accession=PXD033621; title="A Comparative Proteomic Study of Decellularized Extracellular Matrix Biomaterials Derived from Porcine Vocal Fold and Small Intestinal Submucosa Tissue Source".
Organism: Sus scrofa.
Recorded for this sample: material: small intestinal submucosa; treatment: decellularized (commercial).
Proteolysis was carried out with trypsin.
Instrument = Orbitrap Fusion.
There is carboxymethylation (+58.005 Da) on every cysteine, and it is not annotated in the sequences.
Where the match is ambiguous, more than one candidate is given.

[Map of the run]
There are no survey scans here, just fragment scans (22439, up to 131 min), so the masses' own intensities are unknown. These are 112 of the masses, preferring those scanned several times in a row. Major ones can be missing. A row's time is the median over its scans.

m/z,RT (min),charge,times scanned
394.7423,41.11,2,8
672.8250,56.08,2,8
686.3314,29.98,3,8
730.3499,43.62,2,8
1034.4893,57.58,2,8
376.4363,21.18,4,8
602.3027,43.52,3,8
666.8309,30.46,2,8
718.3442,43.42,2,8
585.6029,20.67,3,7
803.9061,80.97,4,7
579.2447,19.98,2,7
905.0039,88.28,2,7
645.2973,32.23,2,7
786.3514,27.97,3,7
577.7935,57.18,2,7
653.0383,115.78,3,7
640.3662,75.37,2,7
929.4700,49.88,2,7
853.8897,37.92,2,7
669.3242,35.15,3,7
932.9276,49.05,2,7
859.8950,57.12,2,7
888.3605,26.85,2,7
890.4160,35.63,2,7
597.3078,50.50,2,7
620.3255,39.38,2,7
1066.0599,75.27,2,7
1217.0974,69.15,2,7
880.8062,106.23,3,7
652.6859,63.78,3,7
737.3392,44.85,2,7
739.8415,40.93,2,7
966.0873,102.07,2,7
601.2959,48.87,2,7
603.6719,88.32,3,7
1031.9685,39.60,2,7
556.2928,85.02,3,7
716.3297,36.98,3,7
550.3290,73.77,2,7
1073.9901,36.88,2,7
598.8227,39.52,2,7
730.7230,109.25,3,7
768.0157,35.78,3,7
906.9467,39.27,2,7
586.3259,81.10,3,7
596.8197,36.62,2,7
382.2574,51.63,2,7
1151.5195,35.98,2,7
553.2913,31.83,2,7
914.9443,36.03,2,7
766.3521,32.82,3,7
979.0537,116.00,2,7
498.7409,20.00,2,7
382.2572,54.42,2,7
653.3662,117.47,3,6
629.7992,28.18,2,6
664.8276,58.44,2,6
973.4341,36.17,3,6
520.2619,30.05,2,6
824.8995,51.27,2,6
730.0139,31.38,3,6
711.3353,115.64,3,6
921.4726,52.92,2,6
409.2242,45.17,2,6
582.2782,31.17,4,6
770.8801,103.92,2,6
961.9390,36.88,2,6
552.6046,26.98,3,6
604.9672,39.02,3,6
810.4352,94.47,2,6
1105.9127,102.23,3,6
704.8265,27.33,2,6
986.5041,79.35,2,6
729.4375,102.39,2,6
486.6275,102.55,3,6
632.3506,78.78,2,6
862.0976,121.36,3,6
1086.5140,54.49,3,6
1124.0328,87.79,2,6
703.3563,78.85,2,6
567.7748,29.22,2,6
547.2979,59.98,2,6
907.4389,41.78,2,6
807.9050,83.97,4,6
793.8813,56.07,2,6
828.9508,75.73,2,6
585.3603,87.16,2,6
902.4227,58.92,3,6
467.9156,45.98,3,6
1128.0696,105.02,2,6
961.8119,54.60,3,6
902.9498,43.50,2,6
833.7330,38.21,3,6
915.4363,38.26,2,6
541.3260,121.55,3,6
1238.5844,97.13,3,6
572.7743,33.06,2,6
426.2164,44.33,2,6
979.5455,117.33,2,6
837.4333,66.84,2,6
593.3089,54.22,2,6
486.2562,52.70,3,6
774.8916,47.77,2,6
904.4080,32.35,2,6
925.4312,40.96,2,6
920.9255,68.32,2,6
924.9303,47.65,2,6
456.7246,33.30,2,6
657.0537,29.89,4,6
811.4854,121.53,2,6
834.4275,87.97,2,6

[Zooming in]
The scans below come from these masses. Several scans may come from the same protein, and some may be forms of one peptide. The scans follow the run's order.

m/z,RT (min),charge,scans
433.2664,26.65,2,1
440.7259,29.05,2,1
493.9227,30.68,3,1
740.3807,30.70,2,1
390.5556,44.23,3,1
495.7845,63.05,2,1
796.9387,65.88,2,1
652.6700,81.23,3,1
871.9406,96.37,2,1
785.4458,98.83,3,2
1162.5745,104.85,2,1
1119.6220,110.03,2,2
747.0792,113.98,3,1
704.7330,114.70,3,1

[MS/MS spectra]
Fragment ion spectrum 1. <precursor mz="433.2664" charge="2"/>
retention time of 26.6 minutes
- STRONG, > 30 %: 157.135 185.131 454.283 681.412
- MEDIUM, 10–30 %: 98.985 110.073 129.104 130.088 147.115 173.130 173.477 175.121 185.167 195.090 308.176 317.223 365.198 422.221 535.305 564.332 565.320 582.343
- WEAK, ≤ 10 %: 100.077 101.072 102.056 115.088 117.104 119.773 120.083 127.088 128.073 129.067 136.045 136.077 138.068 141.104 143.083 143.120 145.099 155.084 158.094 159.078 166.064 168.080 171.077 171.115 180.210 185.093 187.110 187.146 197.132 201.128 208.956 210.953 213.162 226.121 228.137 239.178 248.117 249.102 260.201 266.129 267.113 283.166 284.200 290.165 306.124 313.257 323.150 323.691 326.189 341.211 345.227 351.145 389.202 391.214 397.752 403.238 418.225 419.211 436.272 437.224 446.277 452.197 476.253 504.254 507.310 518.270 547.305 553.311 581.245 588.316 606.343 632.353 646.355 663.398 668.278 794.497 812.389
Marked peaks:
147.115	y1 +K
260.201	y2 +L
317.223	y3 +G
454.283	y4 +H
582.343	y5 +Q
681.412	y6 +V
341.211	y6++
794.497	y7 +L
397.752	y7++
185.131	b2 +AL
284.200	b3 +V
606.343	b6 +QHG
129.104	y1-H2O
130.088	y1-NH3
436.272	y4-H2O
565.320	y5-NH3
157.135	a2
143.120	int GL-CO
171.115	int GL
185.167	int LV-CO
195.090	int HG
213.162	int LV
228.137	int VQ
266.129	int QH
308.176	int HGL
323.150	int QHG
365.198	int VQH
422.221	int VQHG
101.072	Imm-Q
110.073	Imm-H
ID: ALVQHGLK
P(correct): 99%
Protein: Dehydrogenase/reductase SDR family member 11 (DHRS11, F1S1B9)

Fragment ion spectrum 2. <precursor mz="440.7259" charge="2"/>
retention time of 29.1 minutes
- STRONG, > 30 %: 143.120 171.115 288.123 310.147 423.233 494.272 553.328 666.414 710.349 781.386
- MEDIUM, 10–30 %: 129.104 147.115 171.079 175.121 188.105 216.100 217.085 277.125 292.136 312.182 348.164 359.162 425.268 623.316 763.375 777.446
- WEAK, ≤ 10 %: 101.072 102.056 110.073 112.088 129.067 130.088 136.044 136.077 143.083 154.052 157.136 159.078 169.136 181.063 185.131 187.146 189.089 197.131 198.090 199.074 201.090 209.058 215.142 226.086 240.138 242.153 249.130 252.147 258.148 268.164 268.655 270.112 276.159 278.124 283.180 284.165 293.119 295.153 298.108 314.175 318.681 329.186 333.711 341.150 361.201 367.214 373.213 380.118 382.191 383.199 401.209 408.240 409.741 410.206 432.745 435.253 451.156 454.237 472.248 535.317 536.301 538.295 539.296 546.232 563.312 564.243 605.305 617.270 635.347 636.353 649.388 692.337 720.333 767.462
Marked peaks:
147.115	y1 +K
310.147	y2 +M[+31.9898]
423.233	y3 +L
494.272	y4 +A
623.316	y5 +E
710.349	y6 +S
781.386	y7 +A
171.115	b2 +VA
258.148	b3 +S
129.104	y1-H2O
130.088	y1-NH3
292.136	y2-H2O
293.119	y2-NH3
605.305	y5-H2O
692.337	y6-H2O
763.375	y7-H2O
382.191	y7-H2O++
240.138	b3-H2O
143.120	a2
157.136	int AL-CO
159.078	int AS
185.131	int AL
189.089	int SE-CO
199.074	int SE-H2O
201.090	int EA
217.085	int SE
249.130	int LM[+31.9898]-CO
270.112	int ASE-H2O
277.125	int LM[+31.9898]
288.123	int ASE
314.175	int EAL
348.164	int ALM[+31.9898]
359.162	int ASEA
401.209	int SEAL
102.056	Imm-E
ID: VASEALM[+31.9898]K
P(correct): 90%
Protein: Periostin (A0A480MR98)

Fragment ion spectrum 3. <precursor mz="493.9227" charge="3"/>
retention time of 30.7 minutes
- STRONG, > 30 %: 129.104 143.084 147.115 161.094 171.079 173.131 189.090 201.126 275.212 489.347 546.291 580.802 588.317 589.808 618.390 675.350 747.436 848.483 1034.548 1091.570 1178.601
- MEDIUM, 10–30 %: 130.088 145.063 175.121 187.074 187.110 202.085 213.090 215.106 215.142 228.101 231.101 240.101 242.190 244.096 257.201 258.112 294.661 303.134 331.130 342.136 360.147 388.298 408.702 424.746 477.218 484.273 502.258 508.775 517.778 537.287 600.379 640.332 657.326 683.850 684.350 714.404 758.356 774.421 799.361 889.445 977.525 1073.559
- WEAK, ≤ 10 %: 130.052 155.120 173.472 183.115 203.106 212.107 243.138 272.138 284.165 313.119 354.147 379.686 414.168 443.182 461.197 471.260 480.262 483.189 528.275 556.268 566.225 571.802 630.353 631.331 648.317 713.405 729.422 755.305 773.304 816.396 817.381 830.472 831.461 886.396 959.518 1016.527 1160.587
Marked peaks:
147.115	y1 +K
275.212	y2 +K
388.298	y3 +L
489.347	y4 +T
618.390	y5 +E
747.436	y6 +E
848.483	y7 +T
424.746	y7++
977.525	y8 +E
1034.548	y9 +G
517.778	y9++
1091.570	y10 +G
546.291	y10++
1178.601	y11 +S
589.808	y11++
640.332	y12++ +T
683.850	y13++ +S
201.126	b2 +IS
129.104	y1-H2O
130.088	y1-NH3
257.201	y2-H2O
600.379	y5-H2O
729.422	y6-H2O
830.472	y7-H2O
831.461	y7-NH3
959.518	y8-H2O
480.262	y8-H2O++
508.775	y9-H2O++
1073.559	y10-H2O
537.287	y10-H2O++
1160.587	y11-H2O
580.802	y11-H2O++
631.331	y12-H2O++
183.115	b2-H2O
284.165	b3-H2O
173.131	a2
145.063	int SG
161.094	int ST-CO
171.079	int ST-H2O
187.074	int GE
189.090	int ST
202.085	int SGG
203.106	int ET-CO
213.090	int ET-H2O
215.142	int TL
231.101	int ET
242.190	int LK
244.096	int GGE
303.134	int TSGG
331.130	int SGGE
342.136	int ETE-H2O
360.147	int ETE
461.197	int TEET
684.350	y13++ isotope
ID: ISTSGGETEETLKK
P(correct): 99%
Protein: Periostin (A0A480MR98)
Likely co-fragmented peptide: VDVSPTSQR/2 at m/z 494.76, with y1 175.121, b2 215.106, y5 588.317, y6 675.350, y7 774.421, y8 889.445

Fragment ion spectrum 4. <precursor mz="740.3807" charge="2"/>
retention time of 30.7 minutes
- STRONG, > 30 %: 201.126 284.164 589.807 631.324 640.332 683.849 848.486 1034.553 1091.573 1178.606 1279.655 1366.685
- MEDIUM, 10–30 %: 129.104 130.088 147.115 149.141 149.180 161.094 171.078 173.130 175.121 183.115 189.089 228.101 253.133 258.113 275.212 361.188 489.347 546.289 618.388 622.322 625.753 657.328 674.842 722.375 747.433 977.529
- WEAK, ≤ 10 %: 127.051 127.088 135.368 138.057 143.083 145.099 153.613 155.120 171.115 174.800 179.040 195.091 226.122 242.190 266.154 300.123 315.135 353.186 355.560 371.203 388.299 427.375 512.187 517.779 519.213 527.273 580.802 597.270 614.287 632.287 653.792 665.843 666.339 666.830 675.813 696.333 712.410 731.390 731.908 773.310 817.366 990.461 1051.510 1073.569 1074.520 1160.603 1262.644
The same neutral mass as scan 3, in a different charge state and at about the same time. Shared peaks include scan 3's y9, y9++, y10, y10++, y11, y11++, y12++ and y13++.
Marked peaks:
147.115	y1 +K
275.212	y2 +K
388.299	y3 +L
489.347	y4 +T
618.388	y5 +E
747.433	y6 +E
848.486	y7 +T
977.529	y8 +E
1034.553	y9 +G
517.779	y9++
1091.573	y10 +G
546.289	y10++
1178.606	y11 +S
589.807	y11++
1279.655	y12 +T
640.332	y12++
1366.685	y13 +S
683.849	y13++
201.126	b2 +IS
129.104	y1-H2O
130.088	y1-NH3
1073.569	y10-H2O
1160.603	y11-H2O
580.802	y11-H2O++
631.324	y12-H2O++
674.842	y13-H2O++
183.115	b2-H2O
284.164	b3-H2O
614.287	b7-H2O
173.130	a2
731.390	precursor-H2O++
161.094	int ST-CO
171.078	int ST-H2O
189.089	int ST
242.190	int LK
ID: ISTSGGETEETLKK
P(correct): 99%
Protein: Periostin (A0A480MR98)

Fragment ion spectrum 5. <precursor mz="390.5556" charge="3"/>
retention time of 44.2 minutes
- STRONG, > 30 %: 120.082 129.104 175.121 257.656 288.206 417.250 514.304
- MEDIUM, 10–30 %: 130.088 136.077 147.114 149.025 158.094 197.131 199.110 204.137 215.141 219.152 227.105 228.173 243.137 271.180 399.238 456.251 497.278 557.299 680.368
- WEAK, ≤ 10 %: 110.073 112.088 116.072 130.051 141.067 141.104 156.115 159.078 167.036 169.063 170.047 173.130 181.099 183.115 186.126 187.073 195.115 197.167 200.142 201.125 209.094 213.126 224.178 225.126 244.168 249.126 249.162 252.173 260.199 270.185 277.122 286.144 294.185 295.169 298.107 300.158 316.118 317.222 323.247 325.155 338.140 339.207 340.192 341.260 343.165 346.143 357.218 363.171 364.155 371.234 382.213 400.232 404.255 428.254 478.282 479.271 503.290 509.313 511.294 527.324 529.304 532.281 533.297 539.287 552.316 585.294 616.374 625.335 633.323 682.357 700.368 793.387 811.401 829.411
Marked peaks:
175.121	y1 +R
288.206	y2 +L
417.250	y3 +E
514.304	y4 +P
257.656	y4++
700.368	y6 +GE
829.411	y7 +E
228.173	b2 +VK
341.260	b3 +I
527.324	b5 +EG
158.094	y1-NH3
271.180	y2-NH3
399.238	y3-H2O
497.278	y4-NH3
625.335	y5-H2O
682.357	y6-H2O
811.401	y7-H2O
323.247	b3-H2O
509.313	b5-H2O
159.078	int EG-CO
169.063	int EG-H2O
187.073	int EG
199.110	int EP-CO
209.094	int EP-H2O
215.141	int IE-CO
225.126	int IE-H2O
227.105	int EP
243.137	int IE
298.107	int EGE-H2O
300.158	int IEG
316.118	int EGE
340.192	int PEL
371.234	int KIE
428.254	int KIEG
112.088	Imm-R-NH3
ID: VKIEGEPELR
P(correct): 99%
Protein: Periostin (A0A480MR98)

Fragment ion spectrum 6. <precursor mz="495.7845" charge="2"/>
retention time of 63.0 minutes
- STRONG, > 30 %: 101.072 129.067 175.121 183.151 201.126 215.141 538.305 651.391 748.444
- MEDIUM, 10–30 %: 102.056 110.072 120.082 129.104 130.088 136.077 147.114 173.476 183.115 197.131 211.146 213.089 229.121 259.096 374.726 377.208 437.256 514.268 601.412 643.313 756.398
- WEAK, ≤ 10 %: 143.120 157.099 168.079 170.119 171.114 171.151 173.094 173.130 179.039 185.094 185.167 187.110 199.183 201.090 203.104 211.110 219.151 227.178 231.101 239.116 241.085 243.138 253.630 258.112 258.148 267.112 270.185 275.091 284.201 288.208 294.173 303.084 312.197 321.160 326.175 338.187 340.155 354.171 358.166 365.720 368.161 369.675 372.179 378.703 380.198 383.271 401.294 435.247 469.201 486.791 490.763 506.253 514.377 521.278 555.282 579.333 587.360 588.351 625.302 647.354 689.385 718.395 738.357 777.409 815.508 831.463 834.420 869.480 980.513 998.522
Marked peaks:
175.121	y1 +R
338.187	y2 +Y
437.256	y3 +V
538.305	y4 +T
651.391	y5 +I
748.444	y6 +P
374.726	y6++
243.138	b2 +EI
321.160	y2-NH3
521.278	y4-NH3
365.720	y6-H2O++
102.056	a1
215.141	a2
312.197	a3
136.077	Imm-Y
ID: EIPITVYR
P(correct): 99%
Protein: a variant or close relative of Periostin (A0A480MR98)
Likely co-fragmented peptide: GAEVEEILEHTEK/3 at m/z 495.25, with b2 129.067, y1 147.114, b3 258.112, y3 377.208, y4 514.268, y5 643.313, y6 756.398, y7 869.480, y8 998.522

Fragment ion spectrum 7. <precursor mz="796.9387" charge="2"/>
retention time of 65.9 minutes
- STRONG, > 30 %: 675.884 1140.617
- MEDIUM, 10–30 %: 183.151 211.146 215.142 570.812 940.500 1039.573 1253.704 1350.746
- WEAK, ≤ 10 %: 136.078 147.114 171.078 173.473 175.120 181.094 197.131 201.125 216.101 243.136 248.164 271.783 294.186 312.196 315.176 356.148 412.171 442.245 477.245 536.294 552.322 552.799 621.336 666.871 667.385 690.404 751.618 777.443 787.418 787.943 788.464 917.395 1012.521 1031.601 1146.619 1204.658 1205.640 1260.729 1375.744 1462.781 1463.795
Against scan 6, this peptide measures about 602.31 Da heavier. The peaks in common include scan 6's b2. Shifted by that mass: scan 6's y1 to 777.443 (y6 here), y2 to 940.500 (y7 here), y3 to 1039.573 (y8 here), y4 to 1140.617 (y9 here), y5 to 1253.704 (y10 here).
Marked peaks:
147.114	y1 +K
248.164	y2 +T
621.336	y5 +PM[+31.9898]I
777.443	y6 +R
940.500	y7 +Y
1039.573	y8 +V
1140.617	y9 +T
570.812	y9++
1253.704	y10 +I
1350.746	y11 +P
675.884	y11++
243.136	b2 +EI
666.871	y11-H2O++
215.142	a2
312.196	a3
787.943	precursor-H2O++
183.151	int IP-CO
201.125	int TV
211.146	int IP
136.078	Imm-Y
ID: EIPITVYRPM[+31.9898]ITK
P(correct): 90%
Protein: a variant or close relative of Periostin (A0A480MR98)

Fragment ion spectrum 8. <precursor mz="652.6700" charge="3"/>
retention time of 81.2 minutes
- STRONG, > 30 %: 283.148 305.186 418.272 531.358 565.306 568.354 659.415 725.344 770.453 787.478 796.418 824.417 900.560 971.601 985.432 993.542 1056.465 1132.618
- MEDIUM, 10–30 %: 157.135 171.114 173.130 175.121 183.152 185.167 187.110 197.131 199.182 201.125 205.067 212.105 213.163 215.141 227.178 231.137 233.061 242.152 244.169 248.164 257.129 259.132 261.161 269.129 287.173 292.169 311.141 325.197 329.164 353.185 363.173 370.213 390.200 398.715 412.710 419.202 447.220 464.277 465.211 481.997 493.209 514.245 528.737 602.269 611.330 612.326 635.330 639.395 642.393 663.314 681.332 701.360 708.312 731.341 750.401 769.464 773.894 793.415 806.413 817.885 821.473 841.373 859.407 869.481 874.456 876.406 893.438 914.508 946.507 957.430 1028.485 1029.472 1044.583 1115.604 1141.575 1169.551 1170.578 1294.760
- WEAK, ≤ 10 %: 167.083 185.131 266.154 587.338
Marked peaks:
248.164	y2 +TK
305.186	y3 +G
418.272	y4 +L
531.358	y5 +I
659.415	y6 +Q
787.478	y7 +Q
900.560	y8 +L
971.601	y9 +A
1132.618	y10 +C
750.401	y14++
329.164	b3 +GRD
514.245	b5 +QG
725.344	b7 +PN
363.173	b7++
824.417	b8 +V
412.710	b8++
985.432	b9 +C
1056.465	b10 +A
528.737	b10++
1169.551	b11 +L
231.137	y2-NH3
287.173	y3-H2O
201.125	y4-NH3++
642.393	y6-NH3
769.464	y7-H2O
770.453	y7-NH3
1115.604	y10-NH3
708.312	b7-NH3
796.418	a8
957.430	a9
157.135	int AL-CO
171.114	int LG
185.131	int AL
199.182	int IL-CO
205.067	int CA-CO
212.105	int PN
227.178	int IL
233.061	int CA
242.152	int LQ
257.129	int QQ
269.129	int GPN
370.213	int LQQ
ID: GRDQGPNVCALQQILGTK
P(correct): 99%
Protein: Periostin (A0A480MR98)

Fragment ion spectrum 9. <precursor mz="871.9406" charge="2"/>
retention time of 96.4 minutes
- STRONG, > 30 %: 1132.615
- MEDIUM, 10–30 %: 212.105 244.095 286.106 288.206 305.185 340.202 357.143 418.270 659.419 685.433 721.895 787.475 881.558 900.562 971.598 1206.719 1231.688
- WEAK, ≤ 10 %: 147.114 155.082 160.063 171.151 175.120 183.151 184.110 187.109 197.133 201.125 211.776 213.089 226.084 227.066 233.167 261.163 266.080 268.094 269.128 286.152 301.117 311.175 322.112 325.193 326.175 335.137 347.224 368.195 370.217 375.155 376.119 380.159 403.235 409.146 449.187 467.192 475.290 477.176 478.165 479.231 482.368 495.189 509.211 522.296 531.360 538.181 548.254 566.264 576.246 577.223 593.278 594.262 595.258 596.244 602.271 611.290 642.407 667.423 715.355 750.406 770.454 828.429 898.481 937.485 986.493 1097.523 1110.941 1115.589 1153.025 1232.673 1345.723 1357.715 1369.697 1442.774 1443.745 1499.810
Against scan 8, this peptide measures about 213.12 Da lighter. Shared peaks include scan 8's y4, y5, y6, y7, y8, y9, y10 and y14++. Shifted by that mass: scan 8's b5 to 301.117 (b3 here), b8 to 611.290 (b6 here).
Marked peaks:
147.114	y1 +K
305.185	y3 +GT
418.270	y4 +L
531.360	y5 +I
659.419	y6 +Q
787.475	y7 +Q
900.562	y8 +L
971.598	y9 +A
1132.615	y10 +C
1231.688	y11 +V
1345.723	y12 +N
1442.774	y13 +P
721.895	y13++
1499.810	y14 +G
750.406	y14++
244.095	b2 +DQ
301.117	b3 +G
611.290	b6 +PNV
770.454	y7-NH3
1115.589	y10-NH3
226.084	b2-H2O
227.066	b2-NH3
380.159	b4-H2O
495.189	b5-NH3
593.278	b6-H2O
594.262	b6-NH3
155.082	int GP
184.110	int PN-CO
212.105	int PN
269.128	int GPN
311.175	int PNV
368.195	int GPNV
ID: DQGPNVCALQQILGTK
P(correct): 99%
Protein: Periostin (A0A480MR98)

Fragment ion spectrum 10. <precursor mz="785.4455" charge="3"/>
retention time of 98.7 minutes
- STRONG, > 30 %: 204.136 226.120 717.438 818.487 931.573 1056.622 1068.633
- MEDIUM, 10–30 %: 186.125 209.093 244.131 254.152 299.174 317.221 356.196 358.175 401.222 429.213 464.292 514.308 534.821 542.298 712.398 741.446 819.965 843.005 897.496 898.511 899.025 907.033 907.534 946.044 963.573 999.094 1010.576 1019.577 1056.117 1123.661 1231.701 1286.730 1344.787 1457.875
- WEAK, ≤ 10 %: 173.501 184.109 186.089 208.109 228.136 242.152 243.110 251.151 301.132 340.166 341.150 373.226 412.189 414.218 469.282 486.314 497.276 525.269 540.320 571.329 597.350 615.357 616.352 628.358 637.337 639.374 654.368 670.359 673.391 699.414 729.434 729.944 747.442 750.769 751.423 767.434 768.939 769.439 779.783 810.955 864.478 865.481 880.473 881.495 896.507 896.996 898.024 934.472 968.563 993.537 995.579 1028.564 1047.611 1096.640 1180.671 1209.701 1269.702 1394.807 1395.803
Marked peaks:
204.136	y2 +GK
317.221	y3 +I
464.292	y4 +F
717.438	y7 +PGV
818.487	y8 +T
931.573	y9 +L
1068.633	y10 +H
534.821	y10++
1231.701	y11 +Y
616.352	y11++
1344.787	y12 +L
1457.875	y13 +I
729.434	y13++
843.005	y15++ +NI
907.033	y16++ +Q
963.573	y17++ +L
999.094	y18++ +A
1056.117	y19++ +N
244.131	b2 +DK
358.175	b3 +N
429.213	b4 +A
542.298	b5 +L
670.359	b6 +Q
897.496	b8 +NI
1010.576	b9 +I
1123.661	b10 +L
1286.730	b11 +Y
712.398	b12++ +H
768.939	b13++ +L
896.507	b16++ +TPG
946.044	b17++ +V
1019.577	b18++ +F
186.125	y2-H2O
898.024	y16-H2O++
898.511	y16-NH3++
1047.611	y19-NH3++
226.120	b2-H2O
340.166	b3-H2O
341.150	b3-NH3
412.189	b4-NH3
525.269	b5-NH3
880.473	b8-NH3
993.537	b9-NH3
497.276	b9-NH3++
1269.702	b11-NH3
810.955	b14-NH3++
401.222	a4
514.308	a5
779.783	precursor-NH3+++
186.089	int NA
228.136	int NI
242.152	int LQ
243.110	int QN
251.151	int HL
254.152	int PGV
299.174	int NAL
301.132	int YH
356.196	int LQN
414.218	int LYH
469.282	int LQNI
571.329	int PGVFIG
769.439	b13++ isotope
907.534	y16++ isotope
1056.622	y19++ isotope
ID: DKNALQNIILYHLTPGVFIGK
P(correct): 99%
Protein: Periostin (A0A480MR98)

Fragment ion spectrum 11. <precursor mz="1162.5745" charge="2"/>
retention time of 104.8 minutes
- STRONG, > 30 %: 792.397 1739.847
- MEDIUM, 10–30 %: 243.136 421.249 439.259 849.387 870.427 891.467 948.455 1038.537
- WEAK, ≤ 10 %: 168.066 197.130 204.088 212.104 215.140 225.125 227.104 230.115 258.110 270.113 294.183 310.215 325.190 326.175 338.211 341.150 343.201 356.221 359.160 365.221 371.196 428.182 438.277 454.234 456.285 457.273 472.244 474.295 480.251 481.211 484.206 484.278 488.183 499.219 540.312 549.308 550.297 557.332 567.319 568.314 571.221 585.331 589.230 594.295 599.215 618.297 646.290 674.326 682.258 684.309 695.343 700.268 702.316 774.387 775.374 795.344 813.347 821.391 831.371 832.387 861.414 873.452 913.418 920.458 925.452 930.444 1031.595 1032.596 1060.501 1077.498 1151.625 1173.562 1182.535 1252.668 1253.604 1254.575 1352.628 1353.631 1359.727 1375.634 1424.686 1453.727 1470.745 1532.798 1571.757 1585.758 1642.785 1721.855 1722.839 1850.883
Marked peaks:
294.183	y2 +FK
365.221	y3 +A
480.251	y4 +D
594.295	y5 +N
695.343	y6 +T
792.397	y7 +P
891.467	y8 +V
1038.537	y9 +F
1151.625	y10 +L
1252.668	y11 +T
1470.745	y12 +W[+31.9898]
1585.758	y13 +D
1642.785	y14 +G
1739.847	y15 +P
870.427	y15++
243.136	b2 +EL
356.221	b3 +L
457.273	b4 +T
585.331	b5 +Q
1173.562	b10
1532.798	b13 +LFV
774.387	y7-H2O
775.374	y7-NH3
873.452	y8-H2O
1453.727	y12-NH3
1721.855	y15-H2O
1722.839	y15-NH3
861.414	y15-H2O++
1850.883	y16-NH3
925.452	y16-H2O++
225.125	b2-H2O
338.211	b3-H2O
439.259	b4-H2O
567.319	b5-H2O
215.140	a2
557.332	a5
197.130	int VP
212.104	int TQ-H2O
230.115	int TQ
270.113	int PGD
325.190	int LTQ-H2O
343.201	int LTQ
428.182	int PTND
456.285	int LLTQ
488.183	int PGDW[+31.9898]
499.219	int PTNDA
589.230	int PGDW[+31.9898]T
646.290	int PTNDAF
702.316	int PGDW[+31.9898]TL
ID: ELLTQPGDW[+31.9898]TLFVPTNDAFK
P(correct): 90%
Protein: Periostin (A0A480MR98)

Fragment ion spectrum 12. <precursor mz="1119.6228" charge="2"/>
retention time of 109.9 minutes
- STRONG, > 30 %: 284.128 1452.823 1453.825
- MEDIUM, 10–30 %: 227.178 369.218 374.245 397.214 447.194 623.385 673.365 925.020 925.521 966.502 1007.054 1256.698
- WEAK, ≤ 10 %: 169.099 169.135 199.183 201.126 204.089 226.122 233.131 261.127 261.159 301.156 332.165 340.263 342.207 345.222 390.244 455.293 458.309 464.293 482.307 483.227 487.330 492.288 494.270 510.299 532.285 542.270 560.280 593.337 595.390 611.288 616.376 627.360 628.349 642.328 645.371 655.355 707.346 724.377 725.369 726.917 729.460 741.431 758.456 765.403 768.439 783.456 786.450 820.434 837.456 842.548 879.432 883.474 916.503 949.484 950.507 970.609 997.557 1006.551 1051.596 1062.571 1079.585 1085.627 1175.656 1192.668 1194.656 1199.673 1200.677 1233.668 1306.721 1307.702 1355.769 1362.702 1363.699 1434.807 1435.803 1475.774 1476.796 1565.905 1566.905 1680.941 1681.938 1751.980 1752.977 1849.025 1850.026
Marked peaks:
261.159	y2 +NK
374.245	y3 +L
487.330	y4 +I
616.376	y5 +E
729.460	y6 +L
842.548	y7 +L
970.609	y8 +Q
1085.627	y9 +D
1199.673	y10 +N
1256.698	y11 +G
1355.769	y12 +V
1452.823	y13 +P
726.917	y13++
1565.905	y14 +I
783.456	y14++
1680.941	y15 +D
1751.980	y16 +A
1849.025	y17 +P
925.020	y17++
1006.551	y18++ +Y
227.178	b2 +LL
390.244	b3 +Y
673.365	b6 +PAD
786.450	b7 +I
1434.807	y13-H2O
1435.803	y13-NH3
916.503	y17-NH3++
655.355	b6-H2O
768.439	b7-H2O
199.183	a2
645.371	a6
758.456	a7
284.128	int PAD
332.165	int YPA
397.214	int PADI
447.194	int YPAD
483.227	int PVGND
494.270	int PADIP
593.337	int PADIPV
611.288	int PVGNDQ
925.521	y17++ isotope
1007.054	y18++ isotope
1200.677	y10 isotope
1453.825	y13 isotope
1566.905	y14 isotope
1681.938	y15 isotope
1752.977	y16 isotope
1850.026	y17 isotope
ID: LLYPADIPVGNDQLLEILNK
P(correct): 99%
Protein: Periostin (A0A480MR98)

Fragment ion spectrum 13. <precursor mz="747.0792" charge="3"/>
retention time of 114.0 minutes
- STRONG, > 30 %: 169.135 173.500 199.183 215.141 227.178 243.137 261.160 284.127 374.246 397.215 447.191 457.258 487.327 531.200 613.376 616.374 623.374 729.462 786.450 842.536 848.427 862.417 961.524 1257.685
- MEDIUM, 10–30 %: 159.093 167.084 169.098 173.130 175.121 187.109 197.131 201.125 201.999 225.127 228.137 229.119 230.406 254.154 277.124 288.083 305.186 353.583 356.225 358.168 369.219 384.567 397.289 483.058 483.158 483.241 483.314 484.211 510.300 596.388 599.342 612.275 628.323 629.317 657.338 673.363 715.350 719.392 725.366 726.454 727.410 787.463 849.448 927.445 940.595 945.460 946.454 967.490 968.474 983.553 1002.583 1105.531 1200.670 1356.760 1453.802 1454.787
Against scan 12, this peptide measures about 0.98 Da heavier. Recurring here: scan 12's b6, b7, y2, y3, y4, y5, y6 and y7. Moved by the same mass, divided by the ion's charge: that scan's y10 to 1200.670, y11 to 1257.685, y12 to 1356.760, y13 to 1453.802, y13++ to 727.410.
Marked peaks:
261.160	y2 +NK
374.246	y3 +L
487.327	y4 +I
616.374	y5 +E
729.462	y6 +L
842.536	y7 +L
1200.670	y10 +N[+0.9840]DQ
1257.685	y11 +G
1356.760	y12 +V
1453.802	y13 +P
727.410	y13++
227.178	b2 +LL
673.363	b6
786.450	b7 +I
599.342	y5-NH3
356.225	y6-H2O++
199.183	a2
254.154	int PVG
284.127	int PAD
397.215	int PADI
447.191	int YPAD
484.211	int PVGN[+0.9840]D
612.275	int PVGN[+0.9840]DQ
ID: LLYPADIPVGN[+0.9840]DQLLEILNK
P(correct): 80%
Lower-ranked matches: LLYPADIPVGNDQ[+0.9840]LLEILNK (15%)
The peaks do not settle the modification site.
Protein: Periostin (A0A480MR98)

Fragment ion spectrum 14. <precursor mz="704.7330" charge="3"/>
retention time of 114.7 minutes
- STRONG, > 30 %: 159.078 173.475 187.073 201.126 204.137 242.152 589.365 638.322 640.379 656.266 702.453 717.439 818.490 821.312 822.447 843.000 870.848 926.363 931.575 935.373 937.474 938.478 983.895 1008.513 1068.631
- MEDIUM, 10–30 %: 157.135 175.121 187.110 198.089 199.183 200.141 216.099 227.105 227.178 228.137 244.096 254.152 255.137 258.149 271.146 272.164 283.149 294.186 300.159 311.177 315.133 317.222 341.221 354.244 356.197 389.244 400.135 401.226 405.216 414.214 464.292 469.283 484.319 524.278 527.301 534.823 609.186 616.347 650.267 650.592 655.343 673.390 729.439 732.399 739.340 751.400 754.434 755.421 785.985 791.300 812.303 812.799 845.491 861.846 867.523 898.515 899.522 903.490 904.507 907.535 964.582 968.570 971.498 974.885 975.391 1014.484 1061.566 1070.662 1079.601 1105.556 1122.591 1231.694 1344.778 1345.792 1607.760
Compared with scan 10, the neutral mass is about 242.14 Da lighter. Recurring here: that scan's y9, y10, y10++, y11, y11++, y12, y13++ and y15++. Moved by the same mass: scan 10's b4 to 187.073 (b2 here), b5 to 300.159 (b3 here), b8 to 655.343 (b6 here).
Marked peaks:
204.137	y2 +GK
317.222	y3 +I
464.292	y4 +F
717.439	y7 +PGV
818.490	y8 +T
931.575	y9 +L
1068.631	y10 +H
534.823	y10++
1231.694	y11 +Y
616.347	y11++
1344.778	y12 +L
729.439	y13++ +I
785.985	y14++ +I
843.000	y15++ +N
187.073	b2 +N[+0.9840]A
300.159	b3 +L
655.343	b6 +QNI
187.110	y2-NH3
401.226	y8-NH3++
898.515	y16-NH3++
638.322	b6-NH3
751.400	b7-NH3
159.078	a2
272.164	a3
254.152	int PGV
341.221	int NII
356.197	int LQN
469.283	int LQNI
527.301	int ILYH
1345.792	y12 isotope
ID: N[+0.9840]ALQNIILYHLTPGVFIGK
P(correct): 95%
Protein: Periostin (A0A480MR98)

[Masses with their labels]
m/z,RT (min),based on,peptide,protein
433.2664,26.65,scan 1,ALVQHGLK,DHRS11
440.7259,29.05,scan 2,VASEALM[+31.9898]K,Periostin (A0A480MR98)
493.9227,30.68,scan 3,ISTSGGETEETLKK,Periostin (A0A480MR98)
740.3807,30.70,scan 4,ISTSGGETEETLKK,Periostin (A0A480MR98)
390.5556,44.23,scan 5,VKIEGEPELR,Periostin (A0A480MR98)
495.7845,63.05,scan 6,EIPITVYR,a variant or close relative of Periostin (A0A480MR98)
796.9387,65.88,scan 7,EIPITVYRPM[+31.9898]ITK,a variant or close relative of Periostin (A0A480MR98)
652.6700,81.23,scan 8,GRDQGPNVCALQQILGTK,Periostin (A0A480MR98)
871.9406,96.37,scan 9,DQGPNVCALQQILGTK,Periostin (A0A480MR98)
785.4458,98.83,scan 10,DKNALQNIILYHLTPGVFIGK,Periostin (A0A480MR98)
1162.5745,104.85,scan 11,ELLTQPGDW[+31.9898]TLFVPTNDAFK,Periostin (A0A480MR98)
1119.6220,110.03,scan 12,LLYPADIPVGNDQLLEILNK,Periostin (A0A480MR98)
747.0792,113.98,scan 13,LLYPADIPVGN[+0.9840]DQLLEILNK (site uncertain),Periostin (A0A480MR98)
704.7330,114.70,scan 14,N[+0.9840]ALQNIILYHLTPGVFIGK,Periostin (A0A480MR98)

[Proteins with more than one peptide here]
- Scans 2, 3, 4, 5, 6, 7, 8, 9, 10, 11, 12, 13 and 14: 11 peptides of Periostin (A0A480MR98) or of its close relatives.